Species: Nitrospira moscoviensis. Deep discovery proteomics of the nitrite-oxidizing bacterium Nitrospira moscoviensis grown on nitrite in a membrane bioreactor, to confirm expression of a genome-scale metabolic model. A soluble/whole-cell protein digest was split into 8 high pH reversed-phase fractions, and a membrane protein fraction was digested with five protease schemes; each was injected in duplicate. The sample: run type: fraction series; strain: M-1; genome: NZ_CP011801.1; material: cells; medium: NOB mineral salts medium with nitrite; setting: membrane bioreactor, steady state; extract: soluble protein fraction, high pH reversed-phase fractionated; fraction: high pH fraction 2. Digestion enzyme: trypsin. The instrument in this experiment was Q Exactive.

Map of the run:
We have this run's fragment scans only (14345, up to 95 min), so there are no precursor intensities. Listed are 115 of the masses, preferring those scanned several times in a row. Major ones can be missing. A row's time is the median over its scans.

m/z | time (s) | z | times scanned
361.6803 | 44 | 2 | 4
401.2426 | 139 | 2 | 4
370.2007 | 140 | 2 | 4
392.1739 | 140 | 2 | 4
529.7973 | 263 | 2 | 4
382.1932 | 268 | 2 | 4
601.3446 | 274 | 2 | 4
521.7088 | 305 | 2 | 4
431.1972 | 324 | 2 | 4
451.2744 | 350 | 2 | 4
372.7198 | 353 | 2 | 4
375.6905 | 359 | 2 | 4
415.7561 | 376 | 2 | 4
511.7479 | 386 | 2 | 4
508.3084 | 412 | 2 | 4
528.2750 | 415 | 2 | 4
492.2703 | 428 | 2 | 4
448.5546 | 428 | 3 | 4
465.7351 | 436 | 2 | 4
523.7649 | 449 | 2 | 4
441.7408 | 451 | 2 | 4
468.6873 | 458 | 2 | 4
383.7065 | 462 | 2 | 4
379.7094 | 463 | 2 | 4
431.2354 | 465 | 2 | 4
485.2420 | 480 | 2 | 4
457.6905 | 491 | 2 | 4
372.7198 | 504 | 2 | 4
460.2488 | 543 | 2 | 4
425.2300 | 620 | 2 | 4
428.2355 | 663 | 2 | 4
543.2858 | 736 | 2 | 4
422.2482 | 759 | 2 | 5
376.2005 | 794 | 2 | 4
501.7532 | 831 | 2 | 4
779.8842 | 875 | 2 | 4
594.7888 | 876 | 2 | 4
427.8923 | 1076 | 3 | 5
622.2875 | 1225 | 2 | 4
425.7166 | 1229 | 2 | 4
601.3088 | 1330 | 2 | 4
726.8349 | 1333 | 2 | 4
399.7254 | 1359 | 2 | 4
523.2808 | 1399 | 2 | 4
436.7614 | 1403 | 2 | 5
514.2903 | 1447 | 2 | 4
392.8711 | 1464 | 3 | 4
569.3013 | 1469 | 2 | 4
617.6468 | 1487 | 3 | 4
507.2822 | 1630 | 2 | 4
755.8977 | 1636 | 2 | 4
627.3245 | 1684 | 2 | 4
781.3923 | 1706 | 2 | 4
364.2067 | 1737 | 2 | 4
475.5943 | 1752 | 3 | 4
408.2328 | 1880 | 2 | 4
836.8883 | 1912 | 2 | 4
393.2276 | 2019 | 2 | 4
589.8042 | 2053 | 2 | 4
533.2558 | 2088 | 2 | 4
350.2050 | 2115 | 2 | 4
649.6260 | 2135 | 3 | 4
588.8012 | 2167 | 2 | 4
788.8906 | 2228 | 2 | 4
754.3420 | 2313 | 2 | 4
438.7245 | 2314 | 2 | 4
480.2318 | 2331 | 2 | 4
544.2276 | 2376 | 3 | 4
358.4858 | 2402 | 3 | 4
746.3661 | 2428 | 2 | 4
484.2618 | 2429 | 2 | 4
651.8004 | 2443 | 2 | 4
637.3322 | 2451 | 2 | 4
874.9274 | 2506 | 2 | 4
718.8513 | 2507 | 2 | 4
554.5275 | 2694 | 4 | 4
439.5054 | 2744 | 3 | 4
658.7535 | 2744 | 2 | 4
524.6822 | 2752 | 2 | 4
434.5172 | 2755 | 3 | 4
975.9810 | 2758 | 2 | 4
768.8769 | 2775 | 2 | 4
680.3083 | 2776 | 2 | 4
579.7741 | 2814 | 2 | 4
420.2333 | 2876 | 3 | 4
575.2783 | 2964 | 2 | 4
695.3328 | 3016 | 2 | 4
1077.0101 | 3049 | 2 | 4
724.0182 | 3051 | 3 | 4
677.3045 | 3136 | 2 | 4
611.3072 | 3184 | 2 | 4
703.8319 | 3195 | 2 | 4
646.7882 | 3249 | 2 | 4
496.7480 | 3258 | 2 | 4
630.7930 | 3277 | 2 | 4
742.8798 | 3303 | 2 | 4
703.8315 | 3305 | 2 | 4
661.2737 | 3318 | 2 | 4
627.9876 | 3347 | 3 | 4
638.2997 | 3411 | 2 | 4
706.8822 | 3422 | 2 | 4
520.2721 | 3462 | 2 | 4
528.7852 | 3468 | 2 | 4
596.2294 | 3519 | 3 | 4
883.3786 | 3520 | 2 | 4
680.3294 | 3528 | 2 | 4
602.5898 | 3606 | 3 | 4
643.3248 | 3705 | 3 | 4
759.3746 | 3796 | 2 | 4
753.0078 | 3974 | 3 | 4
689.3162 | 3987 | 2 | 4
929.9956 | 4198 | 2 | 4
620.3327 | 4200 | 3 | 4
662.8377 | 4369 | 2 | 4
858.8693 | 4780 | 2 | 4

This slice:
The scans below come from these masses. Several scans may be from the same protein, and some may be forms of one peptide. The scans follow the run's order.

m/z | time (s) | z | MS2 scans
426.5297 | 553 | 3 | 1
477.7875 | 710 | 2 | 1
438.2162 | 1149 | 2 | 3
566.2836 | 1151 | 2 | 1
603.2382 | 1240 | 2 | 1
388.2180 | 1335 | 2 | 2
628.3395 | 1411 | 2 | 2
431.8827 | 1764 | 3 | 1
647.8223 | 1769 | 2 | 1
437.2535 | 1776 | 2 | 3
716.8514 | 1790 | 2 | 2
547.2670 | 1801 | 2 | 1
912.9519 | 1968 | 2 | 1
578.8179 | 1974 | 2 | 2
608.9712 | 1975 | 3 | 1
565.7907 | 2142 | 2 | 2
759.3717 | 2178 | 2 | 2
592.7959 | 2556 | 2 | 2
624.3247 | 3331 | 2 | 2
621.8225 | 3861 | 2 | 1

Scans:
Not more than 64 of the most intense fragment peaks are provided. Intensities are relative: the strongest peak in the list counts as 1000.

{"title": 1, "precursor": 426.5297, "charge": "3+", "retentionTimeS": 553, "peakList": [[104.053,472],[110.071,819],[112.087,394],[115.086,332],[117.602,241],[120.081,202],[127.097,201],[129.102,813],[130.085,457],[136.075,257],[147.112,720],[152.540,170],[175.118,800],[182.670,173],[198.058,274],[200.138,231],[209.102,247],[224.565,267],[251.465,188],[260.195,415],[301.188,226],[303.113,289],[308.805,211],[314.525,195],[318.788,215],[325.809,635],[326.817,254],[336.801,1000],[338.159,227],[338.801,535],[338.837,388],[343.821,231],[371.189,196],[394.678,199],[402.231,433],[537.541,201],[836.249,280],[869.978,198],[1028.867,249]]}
Matched peaks: nothing assigned
Rank 1: no reliable match

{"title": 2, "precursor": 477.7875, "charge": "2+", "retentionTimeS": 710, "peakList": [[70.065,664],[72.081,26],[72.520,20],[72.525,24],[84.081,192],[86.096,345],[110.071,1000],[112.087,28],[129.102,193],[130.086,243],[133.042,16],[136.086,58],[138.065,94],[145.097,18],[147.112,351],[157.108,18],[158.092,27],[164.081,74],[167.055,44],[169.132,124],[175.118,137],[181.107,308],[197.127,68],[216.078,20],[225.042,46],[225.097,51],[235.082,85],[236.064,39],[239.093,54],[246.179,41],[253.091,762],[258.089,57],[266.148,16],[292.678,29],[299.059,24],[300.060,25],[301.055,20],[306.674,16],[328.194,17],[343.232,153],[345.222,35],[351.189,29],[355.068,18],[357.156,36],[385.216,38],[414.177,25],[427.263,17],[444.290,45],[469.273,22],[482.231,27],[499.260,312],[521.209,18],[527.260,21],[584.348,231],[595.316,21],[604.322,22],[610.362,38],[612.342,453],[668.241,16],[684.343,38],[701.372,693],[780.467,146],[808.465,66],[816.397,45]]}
Matched peaks: {"y1": 147.112, "y2": 246.179, "y3": 343.232, "b3": 385.216, "b4": 499.260, "b5": 612.342, "b5^2": 306.674, "b7": 808.465, "y1-H2O": 129.102, "y1-NH3": 130.086, "b4-NH3": 482.231, "b5-NH3": 595.316, "a5": 584.348, "a7": 780.467, "prec-NH3^2": 469.273, "immonium P": 70.065, "immonium V": 72.081, "immonium K-NH3": 84.081, "immonium L/I": 86.096, "immonium R-NH3": 112.087}
Rank 1: RVENIPVK (almost certain, 99%)
Source protein: Cytochrome c-552/4 domain-containing protein (NITMOv2_3614, A0A0K2GGD7)

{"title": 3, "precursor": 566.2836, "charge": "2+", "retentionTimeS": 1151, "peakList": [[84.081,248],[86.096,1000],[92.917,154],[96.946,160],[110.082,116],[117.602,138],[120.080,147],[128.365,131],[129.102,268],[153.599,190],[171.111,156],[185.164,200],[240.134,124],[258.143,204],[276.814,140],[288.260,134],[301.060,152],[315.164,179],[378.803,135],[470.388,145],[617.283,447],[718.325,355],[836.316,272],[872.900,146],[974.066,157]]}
Matched peaks: {"y6": 617.283, "y7": 718.325, "b3": 258.143, "b4": 315.164, "y1-H2O": 129.102, "b3-H2O": 240.134, "internal GL": 171.111, "immonium K-NH3": 84.081, "immonium L/I": 86.096}
Rank 1: SGLGVTPSNDGK (highly likely, 85%)
Source protein: Ribosome-recycling factor (frr, A0A0K2GB51)

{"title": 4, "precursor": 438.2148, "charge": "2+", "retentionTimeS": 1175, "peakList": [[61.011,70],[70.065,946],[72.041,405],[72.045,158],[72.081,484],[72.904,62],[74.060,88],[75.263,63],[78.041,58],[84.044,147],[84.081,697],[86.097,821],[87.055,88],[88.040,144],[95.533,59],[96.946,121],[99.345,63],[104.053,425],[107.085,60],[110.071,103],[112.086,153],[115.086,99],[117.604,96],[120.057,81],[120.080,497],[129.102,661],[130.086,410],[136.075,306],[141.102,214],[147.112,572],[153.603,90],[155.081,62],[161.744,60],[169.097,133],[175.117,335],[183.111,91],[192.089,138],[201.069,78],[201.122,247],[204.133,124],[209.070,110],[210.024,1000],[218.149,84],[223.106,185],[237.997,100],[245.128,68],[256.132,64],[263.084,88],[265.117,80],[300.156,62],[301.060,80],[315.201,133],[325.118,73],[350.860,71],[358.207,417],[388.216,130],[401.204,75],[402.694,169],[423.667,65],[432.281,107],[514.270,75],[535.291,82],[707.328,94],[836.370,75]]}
Matched peaks: {"y1": 147.112, "y2": 204.133, "y4": 388.216, "y5": 535.291, "y7": 707.328, "y8^2": 402.694, "b2": 169.097, "y1-H2O": 129.102, "y1-NH3": 130.086, "a2": 141.102, "immonium P": 70.065, "immonium K-NH3": 84.081, "immonium D": 88.040, "immonium F": 120.080}
Rank 1: APGDFPSGK (almost certain, 99%)
Source protein: 3-demethylubiquinone-9 3-methyltransferase (NITMOv2_0450, A0A0K2G7D2)

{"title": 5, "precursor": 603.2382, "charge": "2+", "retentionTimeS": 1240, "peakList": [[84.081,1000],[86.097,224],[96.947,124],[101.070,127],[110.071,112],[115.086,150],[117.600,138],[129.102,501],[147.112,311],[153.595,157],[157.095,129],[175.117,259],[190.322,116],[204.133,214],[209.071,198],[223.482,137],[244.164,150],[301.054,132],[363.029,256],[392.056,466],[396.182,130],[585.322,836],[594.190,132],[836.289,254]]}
Matched peaks: nothing assigned
Rank 1: none found

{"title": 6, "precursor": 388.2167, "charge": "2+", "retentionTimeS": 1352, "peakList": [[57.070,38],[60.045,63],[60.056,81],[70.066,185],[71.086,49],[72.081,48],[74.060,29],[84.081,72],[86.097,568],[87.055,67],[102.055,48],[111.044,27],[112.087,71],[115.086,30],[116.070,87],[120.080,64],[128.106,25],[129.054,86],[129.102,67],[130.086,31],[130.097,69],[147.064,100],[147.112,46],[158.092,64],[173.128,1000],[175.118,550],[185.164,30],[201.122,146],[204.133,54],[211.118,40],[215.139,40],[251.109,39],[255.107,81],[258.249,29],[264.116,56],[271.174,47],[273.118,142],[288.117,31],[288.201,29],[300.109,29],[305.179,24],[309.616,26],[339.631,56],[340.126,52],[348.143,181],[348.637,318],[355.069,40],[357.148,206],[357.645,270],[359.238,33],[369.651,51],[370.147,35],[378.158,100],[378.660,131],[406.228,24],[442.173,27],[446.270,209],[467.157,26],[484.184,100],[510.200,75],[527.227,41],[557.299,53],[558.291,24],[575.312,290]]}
Matched peaks: {"y1": 175.118, "y2": 288.201, "y3": 359.238, "y4": 446.270, "y5": 575.312, "b2": 201.122, "y1-NH3": 158.092, "y2-NH3": 271.174, "y5-H2O": 557.299, "y5-NH3": 558.291, "a1": 60.045, "a2": 173.128, "internal ESA": 288.117, "immonium L/I": 86.097, "immonium E": 102.055, "immonium R-NH3": 112.087}
Rank 1: SLESAIR (highly likely, 90%)
Source protein: Glucose-6-phosphate isomerase (NITMOv2_0275, A0A0K2G769)

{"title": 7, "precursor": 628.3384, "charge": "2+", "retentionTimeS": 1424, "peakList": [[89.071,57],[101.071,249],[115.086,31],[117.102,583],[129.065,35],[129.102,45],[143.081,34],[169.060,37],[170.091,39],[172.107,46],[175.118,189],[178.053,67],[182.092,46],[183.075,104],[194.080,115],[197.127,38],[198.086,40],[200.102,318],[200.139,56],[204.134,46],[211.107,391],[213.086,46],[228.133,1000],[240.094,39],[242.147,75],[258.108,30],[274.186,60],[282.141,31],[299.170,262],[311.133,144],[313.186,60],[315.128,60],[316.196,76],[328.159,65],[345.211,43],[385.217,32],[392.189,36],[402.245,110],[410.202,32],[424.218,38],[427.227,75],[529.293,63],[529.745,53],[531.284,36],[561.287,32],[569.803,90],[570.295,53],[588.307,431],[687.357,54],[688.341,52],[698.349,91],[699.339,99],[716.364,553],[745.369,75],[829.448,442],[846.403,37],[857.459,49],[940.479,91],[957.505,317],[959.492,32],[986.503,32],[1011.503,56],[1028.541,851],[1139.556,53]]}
Matched peaks: {"y1": 175.118, "y2": 274.186, "y3": 402.245, "y4": 531.284, "y5": 588.307, "y6": 716.364, "y7": 829.448, "y8": 957.505, "y9": 1028.541, "b2": 228.133, "b3": 299.170, "b4": 427.227, "y3-NH3": 385.217, "y5-H2O": 570.295, "y6-H2O": 698.349, "y6-NH3": 699.339, "y8-NH3": 940.479, "y10-H2O^2": 569.803, "b2-NH3": 211.107, "b3-NH3": 282.141, "b4-NH3": 410.202, "a2": 200.139, "internal QA-CO": 172.107, "internal QA": 200.102, "internal EQ-H2O": 240.094, "internal QI": 242.147, "internal EQ": 258.108, "internal AQI": 313.186, "internal QGE": 315.128, "internal QAQ": 328.159, "immonium Q": 101.071}
Rank 1: VQAQIQGEQVR (almost certain, 99%)
Source protein: Nucleotide-binding protein NITMOv2_0611 (NITMOv2_0611, A0A0K2G8W6)

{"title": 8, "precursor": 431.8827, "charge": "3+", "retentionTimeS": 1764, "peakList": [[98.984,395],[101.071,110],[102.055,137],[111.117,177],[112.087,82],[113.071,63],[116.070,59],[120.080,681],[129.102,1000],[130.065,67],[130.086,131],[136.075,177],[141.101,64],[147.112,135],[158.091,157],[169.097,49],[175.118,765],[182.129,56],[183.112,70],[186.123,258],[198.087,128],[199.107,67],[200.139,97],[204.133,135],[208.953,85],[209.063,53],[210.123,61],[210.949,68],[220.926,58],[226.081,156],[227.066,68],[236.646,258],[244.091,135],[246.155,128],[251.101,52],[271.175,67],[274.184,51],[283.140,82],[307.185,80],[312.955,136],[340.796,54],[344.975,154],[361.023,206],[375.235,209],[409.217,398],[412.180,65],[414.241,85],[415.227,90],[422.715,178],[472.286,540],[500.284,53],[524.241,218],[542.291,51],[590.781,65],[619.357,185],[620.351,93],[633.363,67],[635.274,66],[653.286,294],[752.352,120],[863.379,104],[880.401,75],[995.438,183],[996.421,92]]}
Matched peaks: {"y1": 175.118, "y2": 246.155, "y3": 409.217, "y4": 524.241, "y5": 653.286, "y6": 752.352, "y8": 995.438, "y10^2": 590.781, "b5": 542.291, "y1-NH3": 158.091, "y5-H2O": 635.274, "y7-NH3": 863.379, "b3-H2O^2": 141.101, "b4-NH3^2": 199.107, "immonium Q": 101.071, "immonium E": 102.055, "immonium R-NH3": 112.087, "immonium Y": 136.075}
Rank 1: IGKDQVEDYAR (almost certain, 99%)
Source protein: Methionine synthase (metH, A0A0K2GCU2)

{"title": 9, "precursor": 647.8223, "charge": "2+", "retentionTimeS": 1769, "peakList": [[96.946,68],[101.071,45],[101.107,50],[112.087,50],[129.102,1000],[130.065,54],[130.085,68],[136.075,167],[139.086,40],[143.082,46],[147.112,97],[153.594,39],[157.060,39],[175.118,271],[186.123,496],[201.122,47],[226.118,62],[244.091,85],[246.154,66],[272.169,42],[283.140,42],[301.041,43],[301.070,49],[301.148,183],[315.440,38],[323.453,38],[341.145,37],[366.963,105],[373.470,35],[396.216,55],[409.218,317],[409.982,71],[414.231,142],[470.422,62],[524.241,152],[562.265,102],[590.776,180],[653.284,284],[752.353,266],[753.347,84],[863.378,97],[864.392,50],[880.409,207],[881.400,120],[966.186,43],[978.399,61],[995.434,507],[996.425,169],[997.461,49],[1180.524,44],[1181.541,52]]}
Matched peaks: {"y1": 175.118, "y2": 246.154, "y3": 409.218, "y4": 524.241, "y5": 653.284, "y6": 752.353, "y7": 880.409, "y8": 995.434, "y9^2": 562.265, "y10^2": 590.776, "b4": 414.231, "y7-NH3": 863.378, "y8-NH3": 978.399, "b4-H2O": 396.216, "internal GK": 186.123, "internal DQ": 244.091, "internal GKD": 301.148, "immonium Q": 101.071, "immonium K": 101.107, "immonium R-NH3": 112.087, "immonium Y": 136.075}
Rank 1: IGKDQVEDYAR selected as M+1 (almost certain, 99%)
Source protein: Methionine synthase (metH, A0A0K2GCU2)

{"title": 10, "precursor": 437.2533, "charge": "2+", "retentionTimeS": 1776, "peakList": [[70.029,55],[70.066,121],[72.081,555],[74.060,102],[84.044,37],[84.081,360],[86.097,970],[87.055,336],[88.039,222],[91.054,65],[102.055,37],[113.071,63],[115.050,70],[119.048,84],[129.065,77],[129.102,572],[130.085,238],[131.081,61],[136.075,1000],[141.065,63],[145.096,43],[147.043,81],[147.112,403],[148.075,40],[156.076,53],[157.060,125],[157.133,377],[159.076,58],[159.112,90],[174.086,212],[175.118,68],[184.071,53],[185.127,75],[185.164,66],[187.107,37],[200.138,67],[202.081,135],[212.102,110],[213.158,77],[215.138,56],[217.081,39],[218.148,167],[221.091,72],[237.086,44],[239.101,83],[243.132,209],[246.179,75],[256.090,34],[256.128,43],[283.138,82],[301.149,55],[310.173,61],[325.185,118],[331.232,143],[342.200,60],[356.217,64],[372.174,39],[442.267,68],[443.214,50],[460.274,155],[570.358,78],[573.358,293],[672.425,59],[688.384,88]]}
Matched peaks: {"y1": 147.112, "y2": 218.148, "y3": 331.232, "y4": 460.274, "y5": 573.358, "y6": 672.425, "b2": 202.081, "b3": 301.149, "y1-H2O": 129.102, "y1-NH3": 130.085, "y2-H2O": 200.138, "y4-H2O": 442.267, "b2-H2O": 184.071, "b3-H2O": 283.138, "a1": 87.055, "a2": 174.086, "internal LA-CO": 157.133, "internal SV-CO": 159.112, "internal LA": 185.127, "internal VI-CO": 185.164, "internal SV": 187.107, "internal VI": 213.158, "internal IE-CO": 215.138, "internal IE": 243.132, "internal VIE": 342.200, "internal IEL": 356.217, "immonium V": 72.081, "immonium E-H2O": 84.044, "immonium K-NH3": 84.081, "immonium L/I": 86.097, "immonium E": 102.055}
Rank 1: NSVIELAK (almost certain, 99%)
Source protein: Branched-chain-amino-acid aminotransferase (ilvE, A0A0K2GA12)

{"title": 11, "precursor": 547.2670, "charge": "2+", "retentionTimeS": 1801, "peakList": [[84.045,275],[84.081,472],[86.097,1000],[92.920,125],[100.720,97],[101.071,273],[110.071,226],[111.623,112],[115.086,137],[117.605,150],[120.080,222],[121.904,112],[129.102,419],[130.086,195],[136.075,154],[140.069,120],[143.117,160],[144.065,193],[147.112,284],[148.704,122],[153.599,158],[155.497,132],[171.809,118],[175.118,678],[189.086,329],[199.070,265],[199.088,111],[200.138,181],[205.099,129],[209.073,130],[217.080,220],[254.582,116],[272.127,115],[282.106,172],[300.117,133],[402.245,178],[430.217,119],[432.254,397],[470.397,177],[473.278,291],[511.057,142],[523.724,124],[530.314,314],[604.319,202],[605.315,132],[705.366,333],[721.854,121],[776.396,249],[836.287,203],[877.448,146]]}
Matched peaks: {"y1": 175.118, "y3": 402.245, "y4": 473.278, "y5": 604.319, "y6": 705.366, "y7": 776.396, "y8": 877.448, "b2": 217.080, "b2-H2O": 199.070, "b3-H2O": 300.117, "a2": 189.086, "immonium L/I": 86.097}
Rank 1: DTTATMALNR (almost certain, 99%)
Source protein: Large ribosomal subunit protein bL35 (rpmI, A0A0K2G751)

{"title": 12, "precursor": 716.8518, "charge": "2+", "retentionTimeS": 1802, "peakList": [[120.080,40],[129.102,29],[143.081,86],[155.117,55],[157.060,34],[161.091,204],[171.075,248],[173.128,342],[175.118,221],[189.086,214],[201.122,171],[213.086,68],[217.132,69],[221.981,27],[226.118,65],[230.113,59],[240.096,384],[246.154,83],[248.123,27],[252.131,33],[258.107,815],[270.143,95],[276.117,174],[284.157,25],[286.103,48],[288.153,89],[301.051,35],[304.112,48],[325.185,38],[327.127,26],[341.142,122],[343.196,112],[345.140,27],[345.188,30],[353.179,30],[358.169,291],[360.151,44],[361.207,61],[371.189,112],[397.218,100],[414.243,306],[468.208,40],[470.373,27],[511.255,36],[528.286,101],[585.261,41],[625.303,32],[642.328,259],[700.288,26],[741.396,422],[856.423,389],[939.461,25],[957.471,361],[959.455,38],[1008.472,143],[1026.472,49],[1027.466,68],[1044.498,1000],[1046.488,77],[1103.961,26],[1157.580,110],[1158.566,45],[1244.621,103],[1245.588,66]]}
Matched peaks: {"y1": 175.118, "y2": 246.154, "y4": 414.243, "y5": 528.286, "y6": 642.328, "y7": 741.396, "y8": 856.423, "y9": 957.471, "y10": 1044.498, "y11": 1157.580, "y12": 1244.621, "b2": 189.086, "b3": 276.117, "y4-NH3": 397.218, "y5-NH3": 511.255, "y6-NH3": 625.303, "y9-H2O": 939.461, "y10-NH3": 1027.466, "b2-H2O": 171.075, "b3-H2O": 258.107, "b4-H2O": 371.189, "a2": 161.091, "a3": 248.123, "internal AA": 143.081, "internal SI-CO": 173.128, "internal SI": 201.122, "internal SSI-H2O": 270.143, "internal STD-H2O": 286.103, "internal SSI": 288.153, "internal STD": 304.112}
Rank 1: TSSISTDVNNPAAR (almost certain, 99%)
Source protein: Methionine synthase (metH, A0A0K2GCU2)

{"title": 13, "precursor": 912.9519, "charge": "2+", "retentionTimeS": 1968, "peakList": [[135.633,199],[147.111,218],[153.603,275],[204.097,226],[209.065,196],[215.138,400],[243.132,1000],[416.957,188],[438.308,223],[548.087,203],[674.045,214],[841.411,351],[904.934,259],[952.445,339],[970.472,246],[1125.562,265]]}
Matched peaks: {"y1": 147.111, "y9": 841.411, "y12": 1125.562, "b2": 243.132, "y10-NH3": 952.445, "a2": 215.138}
Rank 1: ELLESQGVQGGDAHVASK (about even, 60%)
Source protein: Uncharacterized protein (NITMOv2_4834, A0A0K2GKQ2), if the peptide is right

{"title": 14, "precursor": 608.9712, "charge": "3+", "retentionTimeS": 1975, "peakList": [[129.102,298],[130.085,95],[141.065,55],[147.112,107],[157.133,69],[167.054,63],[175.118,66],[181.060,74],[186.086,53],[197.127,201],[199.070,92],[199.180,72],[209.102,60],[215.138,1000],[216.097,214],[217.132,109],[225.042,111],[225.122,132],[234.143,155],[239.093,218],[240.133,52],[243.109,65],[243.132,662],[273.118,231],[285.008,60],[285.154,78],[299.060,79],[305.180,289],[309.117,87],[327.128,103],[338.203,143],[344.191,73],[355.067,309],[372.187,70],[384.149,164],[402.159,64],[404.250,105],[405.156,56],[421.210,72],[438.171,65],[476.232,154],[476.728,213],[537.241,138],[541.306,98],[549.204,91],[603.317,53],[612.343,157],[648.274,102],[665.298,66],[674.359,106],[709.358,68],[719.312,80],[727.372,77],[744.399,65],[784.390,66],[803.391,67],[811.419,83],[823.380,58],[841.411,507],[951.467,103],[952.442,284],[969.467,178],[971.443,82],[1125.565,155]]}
Matched peaks: {"y1": 147.112, "y2": 234.143, "y3": 305.180, "y4": 404.250, "y5": 541.306, "y6": 612.343, "y7": 727.372, "y8": 784.390, "y9": 841.411, "y9^2": 421.210, "y10": 969.467, "y12": 1125.565, "b2": 243.132, "y1-H2O": 129.102, "y1-NH3": 130.085, "y7-H2O": 709.358, "y10-H2O": 951.467, "y10-NH3": 952.442, "y10-H2O^2": 476.232, "y10-NH3^2": 476.728, "b2-H2O": 225.122, "b3-H2O": 338.203, "a2": 215.138, "internal QG": 186.086, "internal AH": 209.102, "internal SQ": 216.097, "internal QGG": 243.109, "internal SQG": 273.118, "internal QGV": 285.154, "internal SQGV": 372.187, "internal ESQG": 402.159}
Rank 1: ELLESQGVQGGDAHVASK (almost certain, 99%)
Source protein: Uncharacterized protein (NITMOv2_4834, A0A0K2GKQ2)

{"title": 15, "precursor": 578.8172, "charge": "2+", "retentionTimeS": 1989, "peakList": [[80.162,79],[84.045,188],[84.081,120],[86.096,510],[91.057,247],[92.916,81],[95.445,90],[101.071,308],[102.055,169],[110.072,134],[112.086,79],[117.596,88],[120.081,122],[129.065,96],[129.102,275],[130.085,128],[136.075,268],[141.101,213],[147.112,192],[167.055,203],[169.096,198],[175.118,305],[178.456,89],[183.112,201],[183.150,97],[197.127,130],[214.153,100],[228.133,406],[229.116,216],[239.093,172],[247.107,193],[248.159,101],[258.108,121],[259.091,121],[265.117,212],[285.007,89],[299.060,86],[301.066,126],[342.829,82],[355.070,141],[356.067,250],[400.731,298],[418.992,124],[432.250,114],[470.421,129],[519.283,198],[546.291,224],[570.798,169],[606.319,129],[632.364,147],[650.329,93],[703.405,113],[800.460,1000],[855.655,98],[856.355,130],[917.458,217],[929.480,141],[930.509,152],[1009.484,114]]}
Matched peaks: {"y1": 175.118, "y4": 432.250, "y5": 519.283, "y6": 632.364, "y7": 703.405, "y8": 800.460, "y8^2": 400.731, "b2": 129.065, "b3": 228.133, "a2": 101.071, "immonium E-H2O": 84.045, "immonium L/I": 86.096, "immonium E": 102.055, "immonium R-NH3": 112.086}
Rank 1: GAVEPALSGTVR (almost certain, 99%)
Source protein: Nucleotide-binding protein NITMOv2_0611 (NITMOv2_0611, A0A0K2G8W6)

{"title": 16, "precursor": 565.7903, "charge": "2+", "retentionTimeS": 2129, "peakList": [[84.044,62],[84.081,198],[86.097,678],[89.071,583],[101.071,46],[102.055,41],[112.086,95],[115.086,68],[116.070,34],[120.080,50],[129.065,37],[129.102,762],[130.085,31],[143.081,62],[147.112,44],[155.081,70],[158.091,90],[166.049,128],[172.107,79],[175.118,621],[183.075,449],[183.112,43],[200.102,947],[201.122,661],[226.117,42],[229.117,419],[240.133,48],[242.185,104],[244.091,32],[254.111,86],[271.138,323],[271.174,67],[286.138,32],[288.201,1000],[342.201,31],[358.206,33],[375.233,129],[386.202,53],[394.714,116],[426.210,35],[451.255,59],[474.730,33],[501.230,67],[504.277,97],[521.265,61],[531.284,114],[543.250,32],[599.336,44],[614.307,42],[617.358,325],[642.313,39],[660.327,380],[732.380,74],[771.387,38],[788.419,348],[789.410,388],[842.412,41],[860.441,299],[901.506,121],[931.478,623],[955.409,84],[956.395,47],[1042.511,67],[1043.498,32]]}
Matched peaks: {"y1": 175.118, "y2": 288.201, "y3": 375.233, "y4": 504.277, "y5": 617.358, "y6": 732.380, "y7": 789.410, "y8": 860.441, "y9": 931.478, "b2": 200.102, "b3": 271.138, "y1-NH3": 158.091, "y2-NH3": 271.174, "y3-NH3": 358.206, "y7-H2O^2": 386.202, "y10-NH3": 1042.511, "y10-H2O^2": 521.265, "b2-NH3": 183.075, "b3-NH3": 254.111, "a2": 172.107, "internal AA-CO": 115.086, "internal AG": 129.065, "internal AA": 143.081, "internal SL-H2O": 183.112, "internal SL": 201.122, "internal AGD": 244.091, "internal GDL": 286.138, "immonium E-H2O": 84.044, "immonium L/I": 86.097, "immonium Q": 101.071, "immonium E": 102.055, "immonium R-NH3": 112.086}
Rank 1: AQAAGDLESLR (almost certain, 99%)
Source protein: Glucose-6-phosphate isomerase (NITMOv2_0275, A0A0K2G769)
Looks chimeric with: DLLKEQDLR (2+), giving b2 229.117, b3 342.201, y4 531.284, b5 599.336, y5 660.327, y6 788.419, y7 901.506

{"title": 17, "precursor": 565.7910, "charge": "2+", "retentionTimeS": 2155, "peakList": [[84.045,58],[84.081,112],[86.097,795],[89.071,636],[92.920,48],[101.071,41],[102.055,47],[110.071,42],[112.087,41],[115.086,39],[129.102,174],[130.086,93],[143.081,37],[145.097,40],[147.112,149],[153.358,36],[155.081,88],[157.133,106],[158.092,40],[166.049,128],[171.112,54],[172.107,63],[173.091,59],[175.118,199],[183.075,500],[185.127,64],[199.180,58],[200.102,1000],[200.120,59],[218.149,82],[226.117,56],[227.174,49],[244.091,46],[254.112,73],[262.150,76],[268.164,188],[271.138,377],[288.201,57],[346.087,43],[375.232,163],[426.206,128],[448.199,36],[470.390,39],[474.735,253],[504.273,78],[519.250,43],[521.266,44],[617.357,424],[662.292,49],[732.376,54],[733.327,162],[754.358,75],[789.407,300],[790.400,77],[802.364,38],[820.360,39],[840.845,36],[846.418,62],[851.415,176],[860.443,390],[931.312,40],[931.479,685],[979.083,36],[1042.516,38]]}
Same precursor as scan 16 and at about the same time. The peaks in common include scan 16's y1, y2, y3, y4, y5, y7, y8 and y9.
Matched peaks: {"y1": 175.118, "y2": 288.201, "y3": 375.232, "y4": 504.273, "y5": 617.357, "y7": 789.407, "y8": 860.443, "y9": 931.479, "b2": 200.102, "b3": 271.138, "y1-NH3": 158.092, "y10-NH3": 1042.516, "y10-H2O^2": 521.266, "b2-NH3": 183.075, "b3-NH3": 254.112, "a2": 172.107, "internal AA-CO": 115.086, "internal AA": 143.081, "internal AGD": 244.091, "immonium E-H2O": 84.045, "immonium L/I": 86.097, "immonium Q": 101.071, "immonium E": 102.055, "immonium R-NH3": 112.087}
Rank 1: AQAAGDLESLR (almost certain, 99%)
Source protein: Glucose-6-phosphate isomerase (NITMOv2_0275, A0A0K2G769)

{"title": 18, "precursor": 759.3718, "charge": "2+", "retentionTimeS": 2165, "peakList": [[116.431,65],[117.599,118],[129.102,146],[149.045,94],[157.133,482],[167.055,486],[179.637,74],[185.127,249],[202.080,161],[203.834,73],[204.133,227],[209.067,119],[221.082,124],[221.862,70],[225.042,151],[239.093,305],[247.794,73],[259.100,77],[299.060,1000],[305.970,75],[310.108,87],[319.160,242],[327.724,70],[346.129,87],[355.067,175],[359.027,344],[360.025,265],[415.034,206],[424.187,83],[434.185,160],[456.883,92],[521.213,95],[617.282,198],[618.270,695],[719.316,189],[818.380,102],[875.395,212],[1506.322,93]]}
Matched peaks: {"y2": 204.133, "y3": 319.160, "y4": 434.185, "y5": 521.213, "y6": 618.270, "y7": 719.316, "y8": 818.380, "y9": 875.395, "b2": 185.127, "y1-H2O": 129.102, "a2": 157.133, "internal NSG": 259.100}
Rank 1: AISNSGLGVTPSN[+0.9840]DGK (almost certain, 99%)
Source protein: Ribosome-recycling factor (frr, A0A0K2GB51)

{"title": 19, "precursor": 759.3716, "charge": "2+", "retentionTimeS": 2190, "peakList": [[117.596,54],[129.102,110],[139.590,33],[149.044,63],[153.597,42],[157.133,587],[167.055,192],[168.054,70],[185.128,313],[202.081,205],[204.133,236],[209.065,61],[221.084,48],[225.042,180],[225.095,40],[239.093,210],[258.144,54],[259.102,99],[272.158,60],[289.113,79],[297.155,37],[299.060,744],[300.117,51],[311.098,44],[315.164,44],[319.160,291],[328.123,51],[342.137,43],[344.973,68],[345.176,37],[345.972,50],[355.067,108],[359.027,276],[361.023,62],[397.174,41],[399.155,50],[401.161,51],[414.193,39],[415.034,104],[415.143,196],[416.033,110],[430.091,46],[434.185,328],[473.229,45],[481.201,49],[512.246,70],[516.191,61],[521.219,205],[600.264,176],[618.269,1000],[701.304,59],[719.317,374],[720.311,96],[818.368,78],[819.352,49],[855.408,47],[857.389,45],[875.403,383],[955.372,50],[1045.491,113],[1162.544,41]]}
Same precursor as scan 18 and at about the same time. Shared peaks include scan 18's b2, y2, y3, y4, y5, y6, y7 and y9.
Matched peaks: {"y2": 204.133, "y3": 319.160, "y4": 434.185, "y5": 521.219, "y6": 618.269, "y7": 719.317, "y9": 875.403, "b2": 185.128, "b3": 272.158, "b5": 473.229, "y1-H2O": 129.102, "y6-H2O": 600.264, "y7-H2O": 701.304, "y9-H2O": 857.389, "b6-H2O": 512.246, "a2": 157.133, "internal SN": 202.081, "internal SGL": 258.144, "internal NSG": 259.102, "internal SNS": 289.113, "internal ISN-H2O": 297.155, "internal PSN[+0.9840]": 300.117, "internal ISN": 315.164, "internal TPSN[+0.9840]": 401.161, "internal PSN[+0.9840]D": 415.143}
Rank 1: AISNSGLGVTPSN[+0.9840]DGK (almost certain, 99%)
Source protein: Ribosome-recycling factor (frr, A0A0K2GB51)

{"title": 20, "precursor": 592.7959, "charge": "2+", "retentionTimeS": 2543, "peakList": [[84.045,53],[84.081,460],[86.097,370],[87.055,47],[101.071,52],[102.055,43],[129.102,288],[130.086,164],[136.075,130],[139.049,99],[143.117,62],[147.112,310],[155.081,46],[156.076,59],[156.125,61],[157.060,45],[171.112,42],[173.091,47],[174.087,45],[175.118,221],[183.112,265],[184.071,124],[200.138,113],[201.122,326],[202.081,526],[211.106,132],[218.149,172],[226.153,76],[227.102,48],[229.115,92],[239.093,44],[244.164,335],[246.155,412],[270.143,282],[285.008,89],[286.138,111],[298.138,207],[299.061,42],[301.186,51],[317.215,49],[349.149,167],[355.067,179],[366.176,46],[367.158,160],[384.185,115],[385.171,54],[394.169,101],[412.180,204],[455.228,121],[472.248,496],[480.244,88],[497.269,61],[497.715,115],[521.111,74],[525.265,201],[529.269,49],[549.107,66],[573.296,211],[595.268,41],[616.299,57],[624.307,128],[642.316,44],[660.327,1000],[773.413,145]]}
Matched peaks: {"y1": 175.118, "y2": 246.155, "y4": 472.248, "y5": 573.296, "y6": 660.327, "y7": 773.413, "b2": 211.106, "b3": 298.138, "b4": 412.180, "b5": 525.265, "y6-H2O": 642.316, "b4-H2O": 394.169, "b6-NH3": 595.268, "a1": 84.045, "a2": 183.112, "a3": 270.143, "a4": 384.185, "a5": 497.269, "internal SN-CO": 174.087, "internal SN-H2O": 184.071, "internal IS": 201.122, "internal SN": 202.081, "internal PE": 227.102, "internal STP": 286.138, "immonium L/I": 86.097, "immonium N": 87.055, "immonium Q": 101.071, "immonium E": 102.055}
Rank 1: [-17.0265]-QVSNISTPEAR (almost certain, 99%)
Source protein: Ribosome-recycling factor (frr, A0A0K2GB51)

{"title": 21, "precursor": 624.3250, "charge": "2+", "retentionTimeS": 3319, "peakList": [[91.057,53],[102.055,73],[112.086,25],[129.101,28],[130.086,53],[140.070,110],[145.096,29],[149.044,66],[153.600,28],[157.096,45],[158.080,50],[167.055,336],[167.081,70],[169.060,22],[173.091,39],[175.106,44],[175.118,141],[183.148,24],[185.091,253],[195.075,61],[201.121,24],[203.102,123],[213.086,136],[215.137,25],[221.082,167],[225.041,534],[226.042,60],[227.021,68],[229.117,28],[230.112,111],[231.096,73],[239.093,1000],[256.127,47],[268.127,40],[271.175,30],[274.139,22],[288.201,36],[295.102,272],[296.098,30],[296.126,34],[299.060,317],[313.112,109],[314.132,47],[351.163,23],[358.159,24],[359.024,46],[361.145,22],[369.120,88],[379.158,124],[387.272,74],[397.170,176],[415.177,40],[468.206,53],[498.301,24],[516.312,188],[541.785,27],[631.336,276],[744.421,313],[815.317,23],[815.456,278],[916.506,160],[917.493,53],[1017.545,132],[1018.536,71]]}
Matched peaks: {"y1": 175.118, "y2": 288.201, "y3": 387.272, "y4": 516.312, "y5": 631.336, "y6": 744.421, "y7": 815.456, "y8": 916.506, "y9": 1017.545, "b2": 231.096, "y2-NH3": 271.175, "y4-H2O": 498.301, "b2-H2O": 213.086, "b3-H2O": 314.132, "b4-H2O": 415.177, "a1": 102.055, "a2": 203.102, "internal TTA-H2O": 256.127, "internal TTA": 274.139, "internal LDE": 358.159, "immonium R-NH3": 112.086}
Rank 1: ETTTALDEVLR (almost certain, 99%)
Source protein: DNA-directed RNA polymerase subunit omega (rpoZ, A0A0K2GC18)

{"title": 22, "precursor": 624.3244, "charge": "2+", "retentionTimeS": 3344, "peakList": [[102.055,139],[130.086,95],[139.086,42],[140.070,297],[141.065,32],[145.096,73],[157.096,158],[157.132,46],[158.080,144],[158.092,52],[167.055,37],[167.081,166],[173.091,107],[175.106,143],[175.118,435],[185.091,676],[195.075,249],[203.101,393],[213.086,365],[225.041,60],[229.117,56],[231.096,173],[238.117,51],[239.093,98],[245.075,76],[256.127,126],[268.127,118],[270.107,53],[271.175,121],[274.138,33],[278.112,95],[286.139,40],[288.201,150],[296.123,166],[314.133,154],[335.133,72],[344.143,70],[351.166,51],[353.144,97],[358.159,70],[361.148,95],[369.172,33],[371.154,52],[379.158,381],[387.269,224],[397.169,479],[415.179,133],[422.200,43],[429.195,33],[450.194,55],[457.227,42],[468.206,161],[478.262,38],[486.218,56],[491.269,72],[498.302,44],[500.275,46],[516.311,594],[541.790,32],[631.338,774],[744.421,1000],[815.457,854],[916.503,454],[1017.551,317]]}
The same precursor as scan 21 and at about the same time. Shared peaks include scan 21's y2, y3, y4, y5, y6, y7, y8 and y9.
Matched peaks: {"y1": 175.118, "y2": 288.201, "y3": 387.269, "y4": 516.311, "y5": 631.338, "y6": 744.421, "y7": 815.457, "y8": 916.503, "y9": 1017.551, "b2": 231.096, "y1-NH3": 158.092, "y2-NH3": 271.175, "y4-H2O": 498.302, "y9-H2O^2": 500.275, "b2-H2O": 213.086, "b3-H2O": 314.133, "b4-H2O": 415.179, "b5-H2O": 486.218, "a1": 102.055, "a2": 203.101, "internal TA-CO": 145.096, "internal TA": 173.091, "internal LD": 229.117, "internal DE": 245.075, "internal TTA-H2O": 256.127, "internal TTA": 274.138, "internal DEV": 344.143, "internal LDE": 358.159, "internal ALDE": 429.195, "internal LDEV": 457.227}
Rank 1: ETTTALDEVLR (almost certain, 99%)
Source protein: DNA-directed RNA polymerase subunit omega (rpoZ, A0A0K2GC18)

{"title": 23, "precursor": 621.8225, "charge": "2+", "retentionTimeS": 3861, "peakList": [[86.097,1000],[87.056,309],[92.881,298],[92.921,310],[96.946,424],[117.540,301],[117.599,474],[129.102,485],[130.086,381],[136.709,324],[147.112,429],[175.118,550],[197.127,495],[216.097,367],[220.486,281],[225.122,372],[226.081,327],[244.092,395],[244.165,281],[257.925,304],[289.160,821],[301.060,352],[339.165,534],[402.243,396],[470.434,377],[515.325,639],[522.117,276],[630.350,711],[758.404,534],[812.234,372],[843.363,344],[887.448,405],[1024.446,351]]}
Matched peaks: {"y1": 175.118, "y2": 289.160, "y3": 402.243, "y4": 515.325, "y5": 630.350, "y6": 758.404, "y7": 887.448, "b2-NH3": 225.122, "b3-NH3": 339.165, "internal NE-CO": 216.097, "internal NE-H2O": 226.081, "internal NE": 244.092, "immonium L/I": 86.097, "immonium N": 87.056}
Rank 1: QLNEQDLINR (almost certain, 99%)
Source protein: Glucose-6-phosphate isomerase (NITMOv2_0275, A0A0K2G769)

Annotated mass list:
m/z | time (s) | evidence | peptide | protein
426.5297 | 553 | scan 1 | unlabelled | -
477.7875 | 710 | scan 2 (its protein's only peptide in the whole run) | RVENIPVK | Cytochrome c-552/4 domain-containing protein (A0A0K2GGD7) (rests on one peptide)
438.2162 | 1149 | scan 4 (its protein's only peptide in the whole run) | APGDFPSGK | 3-demethylubiquinone-9 3-methyltransferase (A0A0K2G7D2) (rests on one peptide)
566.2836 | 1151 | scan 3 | SGLGVTPSNDGK | frr
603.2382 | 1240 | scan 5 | unlabelled | -
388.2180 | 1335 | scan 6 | SLESAIR | Glucose-6-phosphate isomerase (A0A0K2G769)
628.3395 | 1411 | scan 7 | VQAQIQGEQVR | Nucleotide-binding protein NITMOv2_0611 (A0A0K2G8W6)
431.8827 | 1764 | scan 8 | IGKDQVEDYAR | metH
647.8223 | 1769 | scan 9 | IGKDQVEDYAR selected as M+1 | metH
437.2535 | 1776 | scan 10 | NSVIELAK | ilvE
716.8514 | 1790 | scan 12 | TSSISTDVNNPAAR | metH
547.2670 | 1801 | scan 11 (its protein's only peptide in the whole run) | DTTATMALNR | rpmI (rests on one peptide)
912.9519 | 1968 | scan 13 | ELLESQGVQGGDAHVASK (uncertain) | Uncharacterized protein (A0A0K2GKQ2), if the peptide is right
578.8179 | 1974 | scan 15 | GAVEPALSGTVR | Nucleotide-binding protein NITMOv2_0611 (A0A0K2G8W6)
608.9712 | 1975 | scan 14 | ELLESQGVQGGDAHVASK | Uncharacterized protein (A0A0K2GKQ2)
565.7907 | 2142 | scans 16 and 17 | AQAAGDLESLR | Glucose-6-phosphate isomerase (A0A0K2G769)
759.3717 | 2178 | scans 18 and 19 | AISNSGLGVTPSN[+0.9840]DGK | frr
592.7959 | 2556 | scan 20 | [-17.0265]-QVSNISTPEAR | frr
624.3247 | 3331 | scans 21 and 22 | ETTTALDEVLR | rpoZ
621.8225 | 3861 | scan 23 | QLNEQDLINR | Glucose-6-phosphate isomerase (A0A0K2G769)

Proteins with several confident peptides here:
- Scans 3, 18, 19 and 20: 3 peptides of Ribosome-recycling factor (frr, A0A0K2GB51). These scans cover residues 55-65 and 83-98 of its 187 residues.
- Scans 6, 16, 17 and 23: 3 peptides of Glucose-6-phosphate isomerase (NITMOv2_0275, A0A0K2G769). These scans cover residues 23-32, 436-442 and 507-517 of its 564 residues.
- Scans 7 and 15: 2 peptides of Nucleotide-binding protein NITMOv2_0611 (NITMOv2_0611, A0A0K2G8W6). These scans cover residues 85-96 and 124-134 of its 165 residues.
- Scans 8, 9 and 12: 2 peptides of Methionine synthase (metH, A0A0K2GCU2). These scans cover residues 140-153 and 1199-1209 of its 1232 residues.